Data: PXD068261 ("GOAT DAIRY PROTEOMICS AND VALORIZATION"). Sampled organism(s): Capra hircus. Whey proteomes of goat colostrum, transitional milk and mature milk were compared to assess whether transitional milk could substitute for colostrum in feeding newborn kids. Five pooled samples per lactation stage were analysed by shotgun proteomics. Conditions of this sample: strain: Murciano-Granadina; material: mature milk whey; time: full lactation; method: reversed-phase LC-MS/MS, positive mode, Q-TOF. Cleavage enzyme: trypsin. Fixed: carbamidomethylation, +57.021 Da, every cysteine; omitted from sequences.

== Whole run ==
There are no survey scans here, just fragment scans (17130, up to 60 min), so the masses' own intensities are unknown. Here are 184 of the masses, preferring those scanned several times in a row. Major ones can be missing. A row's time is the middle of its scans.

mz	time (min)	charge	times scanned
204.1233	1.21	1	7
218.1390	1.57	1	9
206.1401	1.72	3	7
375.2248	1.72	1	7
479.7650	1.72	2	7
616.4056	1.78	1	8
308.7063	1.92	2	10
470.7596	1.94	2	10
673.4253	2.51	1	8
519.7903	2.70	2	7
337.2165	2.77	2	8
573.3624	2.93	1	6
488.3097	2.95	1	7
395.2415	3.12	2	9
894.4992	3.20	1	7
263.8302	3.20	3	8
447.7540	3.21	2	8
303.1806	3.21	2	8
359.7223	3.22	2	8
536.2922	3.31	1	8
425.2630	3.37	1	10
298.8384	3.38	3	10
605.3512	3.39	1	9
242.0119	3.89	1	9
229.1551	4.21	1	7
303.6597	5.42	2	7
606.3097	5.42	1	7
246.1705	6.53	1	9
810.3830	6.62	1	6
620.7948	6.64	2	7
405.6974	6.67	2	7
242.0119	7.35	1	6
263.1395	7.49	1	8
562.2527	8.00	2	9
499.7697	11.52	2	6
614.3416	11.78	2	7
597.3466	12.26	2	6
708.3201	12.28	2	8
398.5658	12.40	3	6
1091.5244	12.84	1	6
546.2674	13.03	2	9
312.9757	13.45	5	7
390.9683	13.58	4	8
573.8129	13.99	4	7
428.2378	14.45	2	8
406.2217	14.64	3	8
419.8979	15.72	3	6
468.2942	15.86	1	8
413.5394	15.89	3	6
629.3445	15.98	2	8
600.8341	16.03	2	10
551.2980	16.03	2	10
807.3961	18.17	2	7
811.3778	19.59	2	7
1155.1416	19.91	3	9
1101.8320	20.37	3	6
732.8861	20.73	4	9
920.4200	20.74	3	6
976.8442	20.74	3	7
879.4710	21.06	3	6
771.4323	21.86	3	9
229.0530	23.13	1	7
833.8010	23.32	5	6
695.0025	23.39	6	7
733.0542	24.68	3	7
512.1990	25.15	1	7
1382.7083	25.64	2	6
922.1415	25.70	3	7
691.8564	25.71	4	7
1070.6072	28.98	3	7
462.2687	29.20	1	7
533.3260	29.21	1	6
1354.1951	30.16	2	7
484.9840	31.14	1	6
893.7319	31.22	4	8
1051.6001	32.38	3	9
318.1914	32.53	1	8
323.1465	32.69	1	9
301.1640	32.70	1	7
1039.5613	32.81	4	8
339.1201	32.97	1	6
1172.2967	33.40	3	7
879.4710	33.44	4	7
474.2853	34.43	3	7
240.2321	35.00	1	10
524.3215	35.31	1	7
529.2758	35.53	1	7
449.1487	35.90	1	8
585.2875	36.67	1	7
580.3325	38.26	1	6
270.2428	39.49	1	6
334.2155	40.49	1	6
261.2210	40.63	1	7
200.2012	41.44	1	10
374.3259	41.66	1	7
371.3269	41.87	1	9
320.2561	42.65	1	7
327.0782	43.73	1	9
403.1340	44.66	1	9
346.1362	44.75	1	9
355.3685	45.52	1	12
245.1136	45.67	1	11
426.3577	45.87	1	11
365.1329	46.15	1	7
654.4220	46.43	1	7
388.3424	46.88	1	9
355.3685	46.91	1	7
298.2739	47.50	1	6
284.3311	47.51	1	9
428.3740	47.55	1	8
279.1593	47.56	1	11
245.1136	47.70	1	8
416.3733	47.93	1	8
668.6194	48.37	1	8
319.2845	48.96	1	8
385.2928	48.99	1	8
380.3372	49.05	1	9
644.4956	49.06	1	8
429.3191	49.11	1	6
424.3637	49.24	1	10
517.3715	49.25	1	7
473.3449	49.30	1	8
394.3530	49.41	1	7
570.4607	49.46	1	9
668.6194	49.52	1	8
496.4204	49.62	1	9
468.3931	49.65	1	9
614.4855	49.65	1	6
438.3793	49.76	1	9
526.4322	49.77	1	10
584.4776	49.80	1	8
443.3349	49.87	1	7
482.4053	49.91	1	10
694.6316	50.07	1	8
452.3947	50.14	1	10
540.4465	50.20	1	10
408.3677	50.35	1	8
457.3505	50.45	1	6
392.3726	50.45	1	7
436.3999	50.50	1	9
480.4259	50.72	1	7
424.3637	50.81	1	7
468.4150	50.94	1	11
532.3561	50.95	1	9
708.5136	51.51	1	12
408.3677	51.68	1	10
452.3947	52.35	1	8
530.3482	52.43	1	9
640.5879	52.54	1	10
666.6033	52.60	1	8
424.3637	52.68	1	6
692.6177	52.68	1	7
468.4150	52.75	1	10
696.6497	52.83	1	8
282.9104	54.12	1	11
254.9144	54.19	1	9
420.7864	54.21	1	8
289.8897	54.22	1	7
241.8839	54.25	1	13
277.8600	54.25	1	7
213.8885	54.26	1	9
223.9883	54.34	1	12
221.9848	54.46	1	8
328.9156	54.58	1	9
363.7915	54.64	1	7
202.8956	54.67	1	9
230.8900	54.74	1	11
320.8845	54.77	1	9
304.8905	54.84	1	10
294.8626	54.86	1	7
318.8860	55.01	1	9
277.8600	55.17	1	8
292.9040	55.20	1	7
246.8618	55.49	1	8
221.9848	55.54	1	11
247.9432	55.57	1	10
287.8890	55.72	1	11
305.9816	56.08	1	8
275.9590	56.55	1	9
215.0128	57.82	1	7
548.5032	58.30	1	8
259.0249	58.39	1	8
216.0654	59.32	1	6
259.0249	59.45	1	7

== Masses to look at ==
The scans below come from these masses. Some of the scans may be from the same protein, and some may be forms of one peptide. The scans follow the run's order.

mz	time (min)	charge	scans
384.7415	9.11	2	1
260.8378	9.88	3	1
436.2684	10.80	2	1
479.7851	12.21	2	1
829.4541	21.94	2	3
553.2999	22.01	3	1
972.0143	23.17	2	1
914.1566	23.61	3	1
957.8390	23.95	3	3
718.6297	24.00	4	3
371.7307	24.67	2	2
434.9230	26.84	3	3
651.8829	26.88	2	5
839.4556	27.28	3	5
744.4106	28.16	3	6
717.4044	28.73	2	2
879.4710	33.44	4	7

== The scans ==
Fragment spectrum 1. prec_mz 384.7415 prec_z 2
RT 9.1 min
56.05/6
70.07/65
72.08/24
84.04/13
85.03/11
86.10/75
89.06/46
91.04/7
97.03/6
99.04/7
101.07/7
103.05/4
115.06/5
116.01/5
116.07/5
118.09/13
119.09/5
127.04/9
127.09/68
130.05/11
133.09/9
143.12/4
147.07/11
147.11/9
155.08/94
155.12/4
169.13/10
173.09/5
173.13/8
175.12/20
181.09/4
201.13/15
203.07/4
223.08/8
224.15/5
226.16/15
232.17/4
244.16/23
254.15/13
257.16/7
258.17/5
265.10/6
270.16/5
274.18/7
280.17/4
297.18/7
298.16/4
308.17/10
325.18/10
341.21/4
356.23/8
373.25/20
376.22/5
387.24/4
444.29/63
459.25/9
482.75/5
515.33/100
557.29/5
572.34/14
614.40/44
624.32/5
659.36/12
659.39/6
Peak labels:
70.07  imm. P
72.08  imm. V
127.09  a2
155.08  b2
175.12  y1
226.16  a3
254.15  b3
257.16  y2-17
274.18  y2
325.18  b4
341.21  internal-VAAV
356.23  y7^2
373.25  y3
376.22  prec-17^2
444.29  y4
515.33  y5
614.40  y6
Peptide candidates:
- GPVAAVVR (prob. 99%)

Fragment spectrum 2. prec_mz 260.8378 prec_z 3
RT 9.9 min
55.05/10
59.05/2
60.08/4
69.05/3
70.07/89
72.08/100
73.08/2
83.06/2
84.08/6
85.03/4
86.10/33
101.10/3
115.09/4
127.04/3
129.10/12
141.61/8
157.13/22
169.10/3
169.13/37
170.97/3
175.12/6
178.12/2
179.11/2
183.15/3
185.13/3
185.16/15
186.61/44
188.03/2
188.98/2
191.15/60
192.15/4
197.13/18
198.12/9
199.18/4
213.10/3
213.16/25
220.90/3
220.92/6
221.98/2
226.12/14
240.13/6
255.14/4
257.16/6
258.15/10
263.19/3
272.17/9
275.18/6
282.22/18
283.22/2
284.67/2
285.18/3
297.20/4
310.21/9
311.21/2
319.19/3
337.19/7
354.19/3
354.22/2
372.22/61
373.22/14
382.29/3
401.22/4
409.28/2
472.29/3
Peak labels:
70.07  imm. P
72.08  imm. V
86.10  imm. L/I
129.10  y1-18
169.13  internal-PV-28
185.16  a2
186.61  y3^2
197.13  internal-PV
198.12  internal-PQ-28
213.16  b2
226.12  internal-PQ
257.16  y2-18
258.15  y2-17
282.22  a3
310.21  b3
372.22  y3
409.28  b4
Peptide candidates:
- VLPVPQK (prob. 30%)
- another sequence or form (prob. 70%)

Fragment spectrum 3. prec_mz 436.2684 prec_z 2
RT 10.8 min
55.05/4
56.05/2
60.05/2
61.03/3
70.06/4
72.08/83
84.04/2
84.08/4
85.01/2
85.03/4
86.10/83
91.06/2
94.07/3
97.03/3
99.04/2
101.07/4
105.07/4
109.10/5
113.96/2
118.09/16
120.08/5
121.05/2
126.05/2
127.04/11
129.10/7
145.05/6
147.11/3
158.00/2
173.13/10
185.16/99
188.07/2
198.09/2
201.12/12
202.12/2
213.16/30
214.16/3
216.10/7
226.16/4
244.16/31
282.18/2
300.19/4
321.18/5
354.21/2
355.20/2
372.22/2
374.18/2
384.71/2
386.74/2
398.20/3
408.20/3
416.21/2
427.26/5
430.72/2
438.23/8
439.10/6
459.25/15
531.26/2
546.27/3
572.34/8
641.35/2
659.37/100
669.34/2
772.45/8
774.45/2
Peak labels:
70.06  imm. P
72.08  imm. V
84.04  imm. Q-17
84.08  imm. K-17
86.10  imm. L/I
101.07  imm. Q
147.11  y1
173.13  internal-LS-28
185.16  a2
198.09  internal-SQ-18
201.12  internal-LS
213.16  b2
214.16  b2+i
216.10  internal-SQ
226.16  y2-18
244.16  y2
282.18  b3-18
300.19  b3
321.18  y6-18^2
354.21  y3-18
355.20  y3-17
372.22  y3
427.26  prec-18^2
459.25  y4
572.34  y5
641.35  y6-18
659.37  y6
772.45  y7
Peptide candidates:
- VLSLSQPK (prob. 99%)

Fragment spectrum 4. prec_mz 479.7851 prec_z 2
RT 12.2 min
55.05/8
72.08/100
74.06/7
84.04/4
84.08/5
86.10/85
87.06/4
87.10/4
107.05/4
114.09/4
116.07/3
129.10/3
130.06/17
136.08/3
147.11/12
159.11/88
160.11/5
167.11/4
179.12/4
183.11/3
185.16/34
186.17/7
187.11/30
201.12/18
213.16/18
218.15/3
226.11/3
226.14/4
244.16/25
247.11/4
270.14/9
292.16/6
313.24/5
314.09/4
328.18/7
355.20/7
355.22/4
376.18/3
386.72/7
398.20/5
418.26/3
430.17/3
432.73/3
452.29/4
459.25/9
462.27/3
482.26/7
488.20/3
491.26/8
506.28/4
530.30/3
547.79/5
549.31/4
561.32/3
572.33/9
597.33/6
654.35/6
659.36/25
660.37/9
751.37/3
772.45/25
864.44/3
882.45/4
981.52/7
Compared with scan 3, this peptide measures about 87.03 Da heavier. Shared peaks include that scan's y1, y2, y4, y5, y6 and y7.
Peak labels:
72.08  imm. V
86.10  imm. L/I
87.10  imm. L/I+i
129.10  y1-18
147.11  y1
159.11  a2
185.16  internal-VL-28
187.11  b2
213.16  internal-VL
226.11  internal-QP
244.16  y2
355.20  y3-17
386.72  y7^2
459.25  y4
572.33  y5
659.36  y6
772.45  y7
Peptide candidates:
- SVLSLSQPK (prob. 99%)

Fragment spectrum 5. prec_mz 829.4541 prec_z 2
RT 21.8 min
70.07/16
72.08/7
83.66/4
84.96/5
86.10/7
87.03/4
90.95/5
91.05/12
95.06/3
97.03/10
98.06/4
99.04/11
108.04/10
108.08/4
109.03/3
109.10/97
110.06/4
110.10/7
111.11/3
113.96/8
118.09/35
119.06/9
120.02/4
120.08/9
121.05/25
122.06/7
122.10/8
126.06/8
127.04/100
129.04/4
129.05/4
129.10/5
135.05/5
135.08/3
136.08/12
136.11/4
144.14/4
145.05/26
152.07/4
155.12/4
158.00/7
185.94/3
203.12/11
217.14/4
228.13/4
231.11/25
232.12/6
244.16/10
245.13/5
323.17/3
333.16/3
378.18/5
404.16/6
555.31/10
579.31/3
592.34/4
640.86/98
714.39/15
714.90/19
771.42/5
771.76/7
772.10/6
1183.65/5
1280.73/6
Peak labels:
70.07  imm. P
72.08  imm. V
86.10  imm. L/I
120.08  imm. F
129.10  y1-18
203.12  a2
231.11  b2
244.16  y2
378.18  b3
555.31  y5-17
592.34  y11^2
640.86  y12^2
714.39  y13^2
1183.65  y11
1280.73  y12
Peptide candidates:
- VMFPPQSVLSLSQPK (prob. 30%)
- another sequence or form (prob. 70%)

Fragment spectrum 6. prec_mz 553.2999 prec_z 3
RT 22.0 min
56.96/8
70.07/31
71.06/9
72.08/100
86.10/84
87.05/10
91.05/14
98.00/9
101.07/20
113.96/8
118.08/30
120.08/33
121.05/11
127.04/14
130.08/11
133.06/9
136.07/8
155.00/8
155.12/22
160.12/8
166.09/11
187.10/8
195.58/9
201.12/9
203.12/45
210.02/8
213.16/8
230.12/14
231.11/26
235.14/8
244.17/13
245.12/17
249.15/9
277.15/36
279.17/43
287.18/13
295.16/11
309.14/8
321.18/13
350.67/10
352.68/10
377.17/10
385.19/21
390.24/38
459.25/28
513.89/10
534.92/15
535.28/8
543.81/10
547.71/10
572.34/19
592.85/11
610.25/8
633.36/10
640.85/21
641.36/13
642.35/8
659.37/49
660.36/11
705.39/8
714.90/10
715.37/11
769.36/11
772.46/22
Relative to scan 4, this peptide measures about 699.32 Da heavier. Recurring here: that scan's y2, y4, y5, y6 and y7.
Peak labels:
70.07  imm. P
72.08  imm. V
86.10  imm. L/I
101.07  imm. Q
120.08  imm. F
130.08  y1-17
203.12  a2
244.17  y2
321.18  y6-18^2
459.25  y4
543.81  y10^2
572.34  y5
640.85  y12^2
641.36  y6-18
642.35  y6-17
659.37  y6
705.39  y13-18^2
769.36  b7-18
772.46  y7
Peptide candidates:
- VMFPPQSVLSLSQPK (prob. 90%)

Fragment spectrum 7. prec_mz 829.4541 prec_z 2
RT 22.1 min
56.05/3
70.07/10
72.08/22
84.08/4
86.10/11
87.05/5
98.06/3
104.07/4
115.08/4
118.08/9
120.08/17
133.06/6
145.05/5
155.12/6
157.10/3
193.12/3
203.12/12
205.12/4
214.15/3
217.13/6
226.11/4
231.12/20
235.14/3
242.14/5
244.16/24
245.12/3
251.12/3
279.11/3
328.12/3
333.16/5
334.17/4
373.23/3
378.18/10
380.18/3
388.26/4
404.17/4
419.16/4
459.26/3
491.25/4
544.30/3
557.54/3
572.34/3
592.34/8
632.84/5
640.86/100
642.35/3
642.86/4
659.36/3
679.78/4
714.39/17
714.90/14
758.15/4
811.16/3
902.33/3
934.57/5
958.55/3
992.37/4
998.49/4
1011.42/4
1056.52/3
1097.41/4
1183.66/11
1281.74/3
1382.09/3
Same neutral mass as scan 6, in a different charge state and at about the same time. Recurring here: that scan's y2, y4, y5 and y12^2.
Peak labels:
70.07  imm. P
72.08  imm. V
86.10  imm. L/I
120.08  imm. F
203.12  a2
231.12  b2
244.16  y2
378.18  b3
459.26  y4
572.34  y5
592.34  y11^2
640.86  y12^2
642.35  y6-17
714.39  y13^2
958.55  y9
1183.66  y11
Peptide candidates:
- VMFPPQSVLSLSQPK (prob. 99%)

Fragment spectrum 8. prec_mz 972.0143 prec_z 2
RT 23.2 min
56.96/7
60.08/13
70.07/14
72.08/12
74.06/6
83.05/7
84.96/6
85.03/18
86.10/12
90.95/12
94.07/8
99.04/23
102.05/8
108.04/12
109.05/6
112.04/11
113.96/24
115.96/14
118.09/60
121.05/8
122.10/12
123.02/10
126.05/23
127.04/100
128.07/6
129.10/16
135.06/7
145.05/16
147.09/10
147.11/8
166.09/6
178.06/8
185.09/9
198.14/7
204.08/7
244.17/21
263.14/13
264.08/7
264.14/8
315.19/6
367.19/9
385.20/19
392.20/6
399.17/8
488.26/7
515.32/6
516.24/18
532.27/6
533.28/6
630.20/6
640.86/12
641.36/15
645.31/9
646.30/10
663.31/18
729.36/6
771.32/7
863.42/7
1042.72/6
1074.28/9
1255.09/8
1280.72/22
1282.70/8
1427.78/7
Relative to scan 7, the neutral mass is about 285.12 Da heavier. Recurring here: scan 7's y2 and y12^2. Shifted by that mass: that scan's b2 to 516.24 (b5 here), b3 to 663.31 (b6 here).
Peak labels:
70.07  imm. P
72.08  imm. V
74.06  imm. T
86.10  imm. L/I
129.10  y1-18
147.11  y1
185.09  b2
244.17  y2
367.19  b4-18
385.20  b4
516.24  b5
640.86  y12^2
641.36  y6-18
645.31  b6-18
663.31  b6
1280.72  y12
1427.78  y13
Peptide candidates:
- SPTVMFPPQSVLSLSQPK (prob. 70%)
- another sequence or form (prob. 30%)

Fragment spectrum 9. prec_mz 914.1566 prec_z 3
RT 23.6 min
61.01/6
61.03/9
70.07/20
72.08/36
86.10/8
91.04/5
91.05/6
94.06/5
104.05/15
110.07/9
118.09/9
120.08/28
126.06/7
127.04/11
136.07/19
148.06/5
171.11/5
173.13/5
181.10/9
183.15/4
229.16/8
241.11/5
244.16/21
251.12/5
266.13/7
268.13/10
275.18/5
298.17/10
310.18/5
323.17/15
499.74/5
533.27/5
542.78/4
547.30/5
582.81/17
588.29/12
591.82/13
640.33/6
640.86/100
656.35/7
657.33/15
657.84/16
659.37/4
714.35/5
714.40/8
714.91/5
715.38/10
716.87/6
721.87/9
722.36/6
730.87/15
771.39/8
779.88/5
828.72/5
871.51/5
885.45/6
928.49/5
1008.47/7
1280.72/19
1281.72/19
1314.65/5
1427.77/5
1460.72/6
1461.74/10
Relative to scan 7, this peptide measures about 1082.55 Da heavier. Recurring here: scan 7's y2, y12^2 and y13^2. Moved by the same mass: that scan's b3 to 1460.72 (b13 here).
Peak labels:
70.07  imm. P
72.08  imm. V
86.10  imm. L/I
104.05  imm. M
110.07  imm. H
120.08  imm. F
244.16  y2
266.13  b2
298.17  internal-PLS
323.17  internal-QPP
533.27  b10-18^2
582.81  b11-18^2
588.29  b5
591.82  b11^2
640.86  y12^2
657.33  b12^2
659.37  y6
714.40  y13^2
721.87  b13-18^2
722.36  b13-17^2
730.87  b13^2
771.39  y14-17^2
871.51  y8
885.45  b8
928.49  y17^2
1280.72  y12
1281.72  y12+i
1427.77  y13
1460.72  b13
1461.74  b13+i
Peptide candidates:
- HQPPQPLSPTVMFPPQSVLSLSQPK (prob. 90%)

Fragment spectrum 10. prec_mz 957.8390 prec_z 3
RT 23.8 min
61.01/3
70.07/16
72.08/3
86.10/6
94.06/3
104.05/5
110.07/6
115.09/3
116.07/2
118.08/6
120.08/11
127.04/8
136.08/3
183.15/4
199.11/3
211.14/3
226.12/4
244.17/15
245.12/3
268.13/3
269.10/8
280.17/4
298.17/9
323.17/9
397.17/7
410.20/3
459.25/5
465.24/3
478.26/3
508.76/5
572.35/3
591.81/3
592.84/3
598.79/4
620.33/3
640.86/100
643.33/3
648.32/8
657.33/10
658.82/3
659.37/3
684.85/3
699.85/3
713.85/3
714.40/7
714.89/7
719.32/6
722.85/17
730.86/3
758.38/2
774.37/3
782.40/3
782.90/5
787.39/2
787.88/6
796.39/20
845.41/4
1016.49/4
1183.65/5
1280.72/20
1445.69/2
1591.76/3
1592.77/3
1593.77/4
Against scan 9, the neutral mass is about 131.05 Da heavier. The peaks in common include scan 9's y2, y6, y12, y12^2 and y13^2. Moved by the same mass, divided by the ion's charge: that scan's b2 to 397.17 (b3 here), b5 to 719.32 (b6 here), b8 to 1016.49 (b9 here), b11^2 to 657.33 (b12^2 here), b12^2 to 722.85 (b13^2 here).
Peak labels:
70.07  imm. P
72.08  imm. V
86.10  imm. L/I
104.05  imm. M
110.07  imm. H
120.08  imm. F
183.15  internal-PL-28
199.11  internal-PT
211.14  internal-PL
226.12  internal-QP
244.17  y2
269.10  b2
280.17  internal-PLS-18
298.17  internal-PLS
323.17  internal-QPP
397.17  b3
410.20  internal-PPQS
459.25  y4
465.24  b8^2
508.76  b9^2
572.35  y5
598.79  b11-18^2
620.33  internal-PPQPLS
640.86  y12^2
648.32  b12-18^2
657.33  b12^2
659.37  y6
713.85  b13-18^2
714.40  y13^2
719.32  b6
722.85  b13^2
787.39  b14-18^2
787.88  b14-17^2
796.39  b14^2
1016.49  b9
1183.65  y11
1280.72  y12
1591.76  b14
1592.77  b14+i
1593.77  b14+2i
Peptide candidates:
- MHQPPQPLSPTVMFPPQSVLSLSQPK (prob. 99%)

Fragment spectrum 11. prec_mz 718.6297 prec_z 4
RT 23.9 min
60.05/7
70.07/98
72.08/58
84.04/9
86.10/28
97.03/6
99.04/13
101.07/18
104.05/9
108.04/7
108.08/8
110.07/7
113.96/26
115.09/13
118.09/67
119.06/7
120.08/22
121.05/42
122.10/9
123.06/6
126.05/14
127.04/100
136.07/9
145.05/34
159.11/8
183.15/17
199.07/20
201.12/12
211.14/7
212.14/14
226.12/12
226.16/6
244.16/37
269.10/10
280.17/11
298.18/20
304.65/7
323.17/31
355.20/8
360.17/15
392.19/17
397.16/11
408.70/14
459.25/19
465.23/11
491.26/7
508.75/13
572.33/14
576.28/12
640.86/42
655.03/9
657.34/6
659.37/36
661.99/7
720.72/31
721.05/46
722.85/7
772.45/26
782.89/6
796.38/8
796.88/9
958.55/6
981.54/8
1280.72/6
The same neutral mass as scan 10, in a different charge state and at about the same time. Shared peaks include scan 10's b12^2, b13^2, b14^2, y2, y4, y6, y12 and y12^2.
Peak labels:
70.07  imm. P
72.08  imm. V
84.04  imm. Q-17
86.10  imm. L/I
101.07  imm. Q
104.05  imm. M
110.07  imm. H
120.08  imm. F
126.05  b2-18^2
183.15  internal-PL-28
201.12  internal-LS
211.14  internal-PL
226.12  internal-QP
226.16  y2-18
244.16  y2
269.10  b2
280.17  internal-PLS-18
298.18  internal-PLS
323.17  internal-QPP
355.20  y3-17
360.17  b6^2
397.16  b3
408.70  b7^2
459.25  y4
465.23  b8^2
508.75  b9^2
572.33  y5
576.28  internal-PTVMF
640.86  y12^2
657.34  b12^2
659.37  y6
722.85  b13^2
772.45  y7
796.38  b14^2
796.88  b14^2+i
958.55  y9
1280.72  y12
Peptide candidates:
- MHQPPQPLSPTVMFPPQSVLSLSQPK (prob. 99%)

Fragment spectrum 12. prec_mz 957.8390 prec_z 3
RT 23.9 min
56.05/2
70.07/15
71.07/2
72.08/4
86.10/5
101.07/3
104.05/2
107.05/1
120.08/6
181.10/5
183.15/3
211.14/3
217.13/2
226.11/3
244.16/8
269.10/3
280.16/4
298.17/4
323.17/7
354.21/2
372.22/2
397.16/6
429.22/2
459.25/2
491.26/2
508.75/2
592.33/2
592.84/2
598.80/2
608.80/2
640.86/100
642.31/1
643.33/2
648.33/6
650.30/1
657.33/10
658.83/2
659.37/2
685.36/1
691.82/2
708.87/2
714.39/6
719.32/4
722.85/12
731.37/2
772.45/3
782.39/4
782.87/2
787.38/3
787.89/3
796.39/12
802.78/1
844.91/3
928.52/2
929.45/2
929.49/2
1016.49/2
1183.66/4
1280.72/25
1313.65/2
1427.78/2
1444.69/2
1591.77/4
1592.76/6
Same precursor as scan 10 and at about the same time. Shared peaks include that scan's b14^2, y2, y4, y6, y11, y12, y12^2 and y13^2.
Peak labels:
70.07  imm. P
71.07  imm. P+i
72.08  imm. V
86.10  imm. L/I
101.07  imm. Q
104.05  imm. M
120.08  imm. F
183.15  internal-PL-28
211.14  internal-PL
244.16  y2
269.10  b2
280.16  internal-PLS-18
298.17  internal-PLS
323.17  internal-QPP
354.21  y3-18
372.22  y3
397.16  b3
429.22  internal-PTVM
459.25  y4
508.75  b9^2
592.33  y11^2
598.80  b11-18^2
640.86  y12^2
648.33  b12-18^2
657.33  b12^2
659.37  y6
714.39  y13^2
719.32  b6
722.85  b13^2
772.45  y7
787.38  b14-18^2
787.89  b14-17^2
796.39  b14^2
844.91  b15^2
929.45  b8
1016.49  b9
1183.66  y11
1280.72  y12
1313.65  b12
1427.78  y13
1444.69  b13
1591.77  b14
1592.76  b14+i
Peptide candidates:
- MHQPPQPLSPTVMFPPQSVLSLSQPK (prob. 99%)

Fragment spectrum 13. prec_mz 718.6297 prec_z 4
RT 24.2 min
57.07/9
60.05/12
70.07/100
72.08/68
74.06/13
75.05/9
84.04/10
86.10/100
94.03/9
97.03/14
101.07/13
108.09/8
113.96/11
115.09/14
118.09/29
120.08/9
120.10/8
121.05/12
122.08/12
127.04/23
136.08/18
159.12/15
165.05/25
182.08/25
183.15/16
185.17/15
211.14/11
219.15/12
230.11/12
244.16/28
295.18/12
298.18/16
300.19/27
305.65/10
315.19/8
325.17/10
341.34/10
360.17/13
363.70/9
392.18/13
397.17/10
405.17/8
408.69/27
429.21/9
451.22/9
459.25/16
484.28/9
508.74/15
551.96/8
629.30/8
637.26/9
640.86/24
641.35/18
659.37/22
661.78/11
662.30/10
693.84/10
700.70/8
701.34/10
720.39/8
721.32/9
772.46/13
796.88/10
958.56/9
Same precursor as scan 11 and at about the same time. Shared peaks include that scan's b7^2, b9^2, y2, y4, y6, y7, y9 and y12^2.
Peak labels:
70.07  imm. P
72.08  imm. V
74.06  y1^2
84.04  imm. Q-17
86.10  imm. L/I
244.16  y2
300.19  internal-SVL
360.17  b6^2
397.17  b3
408.69  b7^2
429.21  internal-PTVM
459.25  y4
508.74  b9^2
640.86  y12^2
641.35  y6-18
659.37  y6
772.46  y7
958.56  y9
Peptide candidates:
- MHQPPQPLSPTVMFPPQSVLSLSQPK (prob. 80%)
- another sequence or form (prob. 20%)

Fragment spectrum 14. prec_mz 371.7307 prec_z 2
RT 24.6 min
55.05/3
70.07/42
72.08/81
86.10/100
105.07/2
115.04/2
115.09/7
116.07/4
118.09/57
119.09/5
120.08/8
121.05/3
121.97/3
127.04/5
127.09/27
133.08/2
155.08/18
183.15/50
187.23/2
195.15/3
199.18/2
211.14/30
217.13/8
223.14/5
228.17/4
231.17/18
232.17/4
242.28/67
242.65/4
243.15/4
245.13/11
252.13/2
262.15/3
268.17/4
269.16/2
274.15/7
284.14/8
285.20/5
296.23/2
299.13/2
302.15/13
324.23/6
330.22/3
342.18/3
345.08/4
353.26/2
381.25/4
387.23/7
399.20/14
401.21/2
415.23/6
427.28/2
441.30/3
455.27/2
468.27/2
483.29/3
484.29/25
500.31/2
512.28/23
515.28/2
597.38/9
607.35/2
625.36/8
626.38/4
Peak labels:
70.07  imm. P
72.08  imm. V
86.10  imm. L/I
118.09  y1
120.08  imm. F
127.09  a2
155.08  b2
183.15  internal-PI-28
211.14  internal-PI
217.13  internal-PF-28
231.17  y2
245.13  internal-PF
274.15  a3
284.14  b3-18
302.15  b3
324.23  internal-PIL
342.18  internal-PFP
399.20  b4
441.30  y4
455.27  internal-PFPI
484.29  a5
512.28  b5
597.38  a6
607.35  b6-18
625.36  b6
Peptide candidates:
- GPFPILV (prob. 45%)
- GPFPIIV (prob. 45%)

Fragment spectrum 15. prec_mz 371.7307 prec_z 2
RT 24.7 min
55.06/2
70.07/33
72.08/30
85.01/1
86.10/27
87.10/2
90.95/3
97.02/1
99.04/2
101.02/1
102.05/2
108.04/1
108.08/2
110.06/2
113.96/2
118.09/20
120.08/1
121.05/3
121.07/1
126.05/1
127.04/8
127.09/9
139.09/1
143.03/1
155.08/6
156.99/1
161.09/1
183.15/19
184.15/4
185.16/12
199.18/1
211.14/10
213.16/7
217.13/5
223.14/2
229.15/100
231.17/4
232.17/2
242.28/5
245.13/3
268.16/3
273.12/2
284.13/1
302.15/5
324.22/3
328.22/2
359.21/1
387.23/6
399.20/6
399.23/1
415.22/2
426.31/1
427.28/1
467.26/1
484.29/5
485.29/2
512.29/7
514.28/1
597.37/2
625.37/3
Peak labels:
70.07  imm. P
72.08  imm. V
86.10  imm. L/I
87.10  imm. L/I+i
118.09  y1
120.08  imm. F
127.09  a2
155.08  b2
213.16  y2-18
231.17  y2
284.13  b3-18
302.15  b3
324.22  internal-PIL
399.20  b4
484.29  a5
512.29  b5
597.37  a6
625.37  b6
Peptide candidates:
- GPFPILV (prob. 45%)
- GPFPIIV (prob. 45%)

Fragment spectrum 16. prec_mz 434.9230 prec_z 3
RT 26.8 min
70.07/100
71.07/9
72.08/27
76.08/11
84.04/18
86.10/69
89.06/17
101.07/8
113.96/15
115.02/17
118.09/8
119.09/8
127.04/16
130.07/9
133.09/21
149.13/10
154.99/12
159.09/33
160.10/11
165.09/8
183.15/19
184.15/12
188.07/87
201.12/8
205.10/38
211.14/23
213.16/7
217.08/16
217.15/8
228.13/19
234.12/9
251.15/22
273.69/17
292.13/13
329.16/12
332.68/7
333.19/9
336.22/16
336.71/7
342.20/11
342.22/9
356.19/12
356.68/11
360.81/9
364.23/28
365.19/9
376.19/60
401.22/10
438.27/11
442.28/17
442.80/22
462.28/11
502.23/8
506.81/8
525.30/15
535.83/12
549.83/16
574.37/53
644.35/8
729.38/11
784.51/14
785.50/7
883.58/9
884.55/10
Peak labels:
70.07  imm. P
72.08  imm. V
84.04  imm. Q-17
86.10  imm. L/I
101.07  imm. Q
159.09  imm. W
205.10  y1
251.15  b2
292.13  y2
336.22  b6^2
364.23  b3
438.27  internal-PLVQ
502.23  y4-17
525.30  internal-PLVQS
549.83  b10^2
574.37  b5
729.38  y6
784.51  b7
883.58  b8
Peptide candidates:
- LHLPLPLVQSW (prob. 99%)

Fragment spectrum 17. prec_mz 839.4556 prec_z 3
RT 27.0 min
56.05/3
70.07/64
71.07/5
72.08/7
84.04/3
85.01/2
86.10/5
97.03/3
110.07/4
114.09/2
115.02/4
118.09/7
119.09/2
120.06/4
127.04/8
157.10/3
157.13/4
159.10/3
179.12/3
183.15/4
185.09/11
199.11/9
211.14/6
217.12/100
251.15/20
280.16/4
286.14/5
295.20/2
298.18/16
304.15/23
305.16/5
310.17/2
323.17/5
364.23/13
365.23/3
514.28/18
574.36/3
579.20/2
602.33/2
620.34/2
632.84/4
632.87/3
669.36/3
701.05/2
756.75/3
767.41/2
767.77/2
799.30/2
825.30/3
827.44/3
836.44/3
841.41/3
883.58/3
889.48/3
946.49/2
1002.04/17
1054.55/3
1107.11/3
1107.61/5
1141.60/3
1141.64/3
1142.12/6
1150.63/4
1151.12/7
Compared with scan 16, the neutral mass is about 1213.60 Da heavier. Recurring here: scan 16's b2, b3, b5 and b8.
Peak labels:
70.07  imm. P
71.07  imm. P+i
72.08  imm. V
84.04  imm. Q-17
86.10  imm. L/I
110.07  imm. H
120.06  y1
157.10  internal-SP-28
183.15  internal-LP-28
185.09  internal-SP
199.11  y2-18
211.14  internal-LP
217.12  y2
251.15  b2
280.16  internal-PLS-18
286.14  y3-18
298.18  internal-PLS
304.15  y3
323.17  internal-QPP
364.23  b3
514.28  y5
574.36  b5
620.34  internal-PPQPLS
836.44  y8
883.58  b8
889.48  b15^2
946.49  y9-18
1002.04  b17^2
1107.11  b19^2
1107.61  b19^2+i
1141.60  b20-18^2
1142.12  b20-17^2
1150.63  b20^2
Peptide candidates:
- LHLPLPLVQSWMHQPPQPLSPT (prob. 90%)

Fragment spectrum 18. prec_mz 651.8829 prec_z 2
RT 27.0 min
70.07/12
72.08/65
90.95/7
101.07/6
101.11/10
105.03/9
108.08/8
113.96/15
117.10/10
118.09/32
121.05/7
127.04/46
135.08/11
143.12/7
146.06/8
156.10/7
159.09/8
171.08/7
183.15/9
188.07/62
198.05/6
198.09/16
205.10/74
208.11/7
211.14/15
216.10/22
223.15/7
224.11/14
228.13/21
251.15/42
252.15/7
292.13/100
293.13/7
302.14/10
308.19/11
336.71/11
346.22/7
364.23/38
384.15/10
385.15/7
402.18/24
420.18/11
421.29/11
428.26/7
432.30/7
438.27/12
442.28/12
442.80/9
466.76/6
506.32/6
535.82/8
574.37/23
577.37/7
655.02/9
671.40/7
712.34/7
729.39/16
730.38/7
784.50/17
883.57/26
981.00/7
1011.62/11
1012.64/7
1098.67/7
Same neutral mass as scan 16, at another charge and at about the same time. Recurring here: that scan's b2, b3, b5, b7, b8, y1, y2 and y6.
Peak labels:
70.07  imm. P
72.08  imm. V
101.07  imm. Q
159.09  imm. W
183.15  internal-LP-28
198.09  internal-QS-18
205.10  y1
211.14  internal-LP
216.10  internal-QS
223.15  a2
228.13  internal-VQ
251.15  b2
292.13  y2
346.22  b3-18
364.23  b3
402.18  y3-18
420.18  y3
438.27  internal-PLVQ
442.28  b8^2
506.32  b9^2
574.37  b5
729.39  y6
784.50  b7
883.57  b8
1011.62  b9
1098.67  b10
Peptide candidates:
- LHLPLPLVQSW (prob. 99%)

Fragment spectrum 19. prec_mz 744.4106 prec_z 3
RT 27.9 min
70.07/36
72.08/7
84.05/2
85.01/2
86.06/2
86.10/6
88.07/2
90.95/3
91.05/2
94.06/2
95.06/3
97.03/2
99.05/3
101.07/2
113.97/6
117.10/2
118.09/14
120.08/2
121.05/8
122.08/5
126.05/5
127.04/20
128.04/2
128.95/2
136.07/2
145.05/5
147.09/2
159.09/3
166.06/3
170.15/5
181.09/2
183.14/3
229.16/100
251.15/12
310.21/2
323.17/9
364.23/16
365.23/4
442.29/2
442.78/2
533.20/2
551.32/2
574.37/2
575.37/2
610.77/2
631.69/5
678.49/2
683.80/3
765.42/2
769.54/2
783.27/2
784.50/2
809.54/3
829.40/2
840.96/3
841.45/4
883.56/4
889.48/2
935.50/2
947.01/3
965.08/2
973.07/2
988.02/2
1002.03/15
Compared with scan 17, the neutral mass is about 285.13 Da lighter. Shared peaks include scan 17's b2, b3, b5, b8, b15^2 and b17^2. Shifted by that mass: that scan's y5 to 229.16 (y2 here), y8 to 551.32 (y5 here).
Peak labels:
70.07  imm. P
72.08  imm. V
84.05  imm. Q-17
86.10  imm. L/I
101.07  imm. Q
159.09  imm. W
229.16  y2
251.15  b2
323.17  internal-QPP
364.23  b3
442.29  b8^2
551.32  y5
574.37  b5
784.50  b7
840.96  b14^2
841.45  b14^2+i
883.56  b8
889.48  b15^2
1002.03  b17^2
Peptide candidates:
- LHLPLPLVQSWMHQPPQPL (prob. 80%)
- another sequence or form (prob. 20%)

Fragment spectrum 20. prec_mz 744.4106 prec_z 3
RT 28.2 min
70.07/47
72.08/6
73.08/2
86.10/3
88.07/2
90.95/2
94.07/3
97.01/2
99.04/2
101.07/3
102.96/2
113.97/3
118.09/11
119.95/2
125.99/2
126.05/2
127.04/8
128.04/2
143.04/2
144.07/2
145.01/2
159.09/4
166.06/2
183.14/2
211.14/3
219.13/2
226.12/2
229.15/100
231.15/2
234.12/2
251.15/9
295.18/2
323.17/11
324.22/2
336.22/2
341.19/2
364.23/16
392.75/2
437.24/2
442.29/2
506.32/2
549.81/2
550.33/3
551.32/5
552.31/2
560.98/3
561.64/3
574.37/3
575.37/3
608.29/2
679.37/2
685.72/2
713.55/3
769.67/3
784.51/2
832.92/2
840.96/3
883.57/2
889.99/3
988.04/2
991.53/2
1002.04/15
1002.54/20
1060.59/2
Compared with scan 17, the neutral mass is about 285.13 Da lighter. The peaks in common include that scan's b2, b3, b5, b8 and b17^2. Moved by the same mass: that scan's y5 to 229.15 (y2 here), y8 to 551.32 (y5 here).
Peak labels:
70.07  imm. P
72.08  imm. V
86.10  imm. L/I
101.07  imm. Q
159.09  imm. W
226.12  internal-QP
229.15  y2
251.15  b2
323.17  internal-QPP
324.22  internal-LPL
336.22  b6^2
364.23  b3
392.75  b7^2
437.24  y4-17
442.29  b8^2
506.32  b9^2
551.32  y5
574.37  b5
679.37  y6
784.51  b7
840.96  b14^2
883.57  b8
1002.04  b17^2
1002.54  b17^2+i
Peptide candidates:
- LHLPLPLVQSWMHQPPQPL (prob. 99%)

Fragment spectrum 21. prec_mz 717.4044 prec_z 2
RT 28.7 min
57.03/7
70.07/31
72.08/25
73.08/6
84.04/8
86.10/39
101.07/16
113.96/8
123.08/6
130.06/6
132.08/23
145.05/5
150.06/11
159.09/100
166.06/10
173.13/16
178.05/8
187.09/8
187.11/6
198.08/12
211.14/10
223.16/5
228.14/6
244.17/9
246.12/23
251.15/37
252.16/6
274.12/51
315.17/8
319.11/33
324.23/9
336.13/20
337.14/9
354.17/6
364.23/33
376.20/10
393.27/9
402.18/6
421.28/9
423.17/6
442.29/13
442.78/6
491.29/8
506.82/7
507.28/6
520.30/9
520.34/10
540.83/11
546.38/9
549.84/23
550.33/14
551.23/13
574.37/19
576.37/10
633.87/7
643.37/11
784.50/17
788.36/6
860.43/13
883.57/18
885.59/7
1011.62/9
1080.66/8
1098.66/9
Against scan 18, the neutral mass is about 131.04 Da heavier. Shared peaks include that scan's b2, b3, b5, b7, b8, b8^2, b9 and b10. Shifted by that mass: scan 18's y1 to 336.13 (y2 here), y2 to 423.17 (y3 here), y3 to 551.23 (y4 here), y6 to 860.43 (y7 here).
Peak labels:
70.07  imm. P
72.08  imm. V
86.10  imm. L/I
101.07  imm. Q
150.06  y1
159.09  imm. W
211.14  internal-LP
223.16  a2
246.12  internal-SW-28
251.15  b2
274.12  internal-SW
315.17  internal-VQS
336.13  y2
364.23  b3
421.28  internal-LPLP
423.17  y3
442.29  b8^2
540.83  b10-18^2
549.84  b10^2
551.23  y4
574.37  b5
633.87  b11-18^2
784.50  b7
860.43  y7
883.57  b8
1011.62  b9
1080.66  b10-18
1098.66  b10
Peptide candidates:
- LHLPLPLVQSWM (prob. 99%)

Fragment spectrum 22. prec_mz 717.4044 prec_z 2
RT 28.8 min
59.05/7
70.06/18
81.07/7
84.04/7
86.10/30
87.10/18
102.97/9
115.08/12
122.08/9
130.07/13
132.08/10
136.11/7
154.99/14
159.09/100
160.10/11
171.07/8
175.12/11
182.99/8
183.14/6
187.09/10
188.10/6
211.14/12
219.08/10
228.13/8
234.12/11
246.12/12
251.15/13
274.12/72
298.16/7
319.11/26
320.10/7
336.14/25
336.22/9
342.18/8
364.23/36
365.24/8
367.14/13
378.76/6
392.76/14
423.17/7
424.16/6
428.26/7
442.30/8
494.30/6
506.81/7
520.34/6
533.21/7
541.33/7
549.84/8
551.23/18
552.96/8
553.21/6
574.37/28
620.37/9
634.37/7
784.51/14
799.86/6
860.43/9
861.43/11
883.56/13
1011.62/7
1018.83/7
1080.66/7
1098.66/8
Same precursor as scan 21 and at about the same time. The peaks in common include scan 21's b8^2, b9, b10, b10^2, y2, y3, y4 and y7.
Peak labels:
70.06  imm. P
84.04  imm. Q-17
86.10  imm. L/I
159.09  imm. W
246.12  internal-SW-28
251.15  b2
274.12  internal-SW
336.14  y2
336.22  b6^2
364.23  b3
392.76  b7^2
423.17  y3
442.30  b8^2
533.21  y4-18
541.33  b10-17^2
549.84  b10^2
551.23  y4
574.37  b5
634.37  b11-17^2
784.51  b7
860.43  y7
883.56  b8
1011.62  b9
1080.66  b10-18
1098.66  b10
Peptide candidates:
- LHLPLPLVQSWM (prob. 99%)

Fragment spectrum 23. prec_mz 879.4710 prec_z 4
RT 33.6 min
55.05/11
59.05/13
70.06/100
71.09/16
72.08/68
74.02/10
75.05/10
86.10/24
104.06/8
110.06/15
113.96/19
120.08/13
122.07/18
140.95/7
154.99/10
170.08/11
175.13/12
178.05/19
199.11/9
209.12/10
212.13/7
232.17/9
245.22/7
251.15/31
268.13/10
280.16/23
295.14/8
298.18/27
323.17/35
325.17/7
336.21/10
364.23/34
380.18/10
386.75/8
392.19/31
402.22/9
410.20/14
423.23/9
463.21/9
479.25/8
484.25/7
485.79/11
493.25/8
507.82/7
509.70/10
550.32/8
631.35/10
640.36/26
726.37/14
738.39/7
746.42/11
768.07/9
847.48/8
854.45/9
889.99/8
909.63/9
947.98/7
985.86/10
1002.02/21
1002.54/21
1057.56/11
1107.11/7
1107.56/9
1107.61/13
Against scan 17, the neutral mass is about 998.51 Da heavier. Recurring here: scan 17's b2, b3 and b19^2.
Peak labels:
70.06  imm. P
72.08  imm. V
86.10  imm. L/I
104.06  imm. M
120.08  imm. F
251.15  b2
280.16  internal-PLS-18
298.18  internal-PLS
323.17  internal-QPP
336.21  b6^2
364.23  b3
640.36  y6
1107.11  b19^2
1107.56  y20-17^2
1107.61  b19^2+i
Peptide candidates:
- LHLPLPLVQSWMHQPPQPLSPTVMFPPQSVL (prob. 55%)
- another sequence or form (prob. 45%)

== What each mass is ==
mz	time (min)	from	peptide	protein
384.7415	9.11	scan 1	GPVAAVVR	C-X-C motif chemokine (A0A8C2SBD4)
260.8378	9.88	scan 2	VLPVPQK (only a guess)	CSN2, if the peptide is right
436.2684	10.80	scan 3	VLSLSQPK	CSN2
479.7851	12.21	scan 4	SVLSLSQPK	CSN2
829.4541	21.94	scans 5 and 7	VMFPPQSVLSLSQPK	CSN2
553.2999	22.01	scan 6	VMFPPQSVLSLSQPK	CSN2
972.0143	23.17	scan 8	SPTVMFPPQSVLSLSQPK (uncertain)	CSN2, if the peptide is right
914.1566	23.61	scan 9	HQPPQPLSPTVMFPPQSVLSLSQPK	CSN2
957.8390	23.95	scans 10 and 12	MHQPPQPLSPTVMFPPQSVLSLSQPK	CSN2
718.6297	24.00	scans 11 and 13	MHQPPQPLSPTVMFPPQSVLSLSQPK	CSN2
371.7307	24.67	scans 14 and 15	GPFPILV (I or L uncertain)	CSN2
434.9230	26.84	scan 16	LHLPLPLVQSW	CSN2
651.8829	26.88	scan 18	LHLPLPLVQSW	CSN2
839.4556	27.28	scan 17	LHLPLPLVQSWMHQPPQPLSPT	CSN2
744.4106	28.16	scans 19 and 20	LHLPLPLVQSWMHQPPQPL	CSN2
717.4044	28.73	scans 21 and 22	LHLPLPLVQSWM	CSN2
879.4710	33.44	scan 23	LHLPLPLVQSWMHQPPQPLSPTVMFPPQSVL (uncertain)	CSN2, if the peptide is right

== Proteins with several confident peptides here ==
- Scans 3, 4, 6, 7, 9, 10, 11, 12, 14, 15, 16, 17, 18, 20, 21 and 22: 10 peptides of Beta-casein (CSN2, P33048). These scans cover residues 148-184 and 216-222 of its 222 residues. Scans 2, 5, 8, 13, 19 and 23 may belong here too.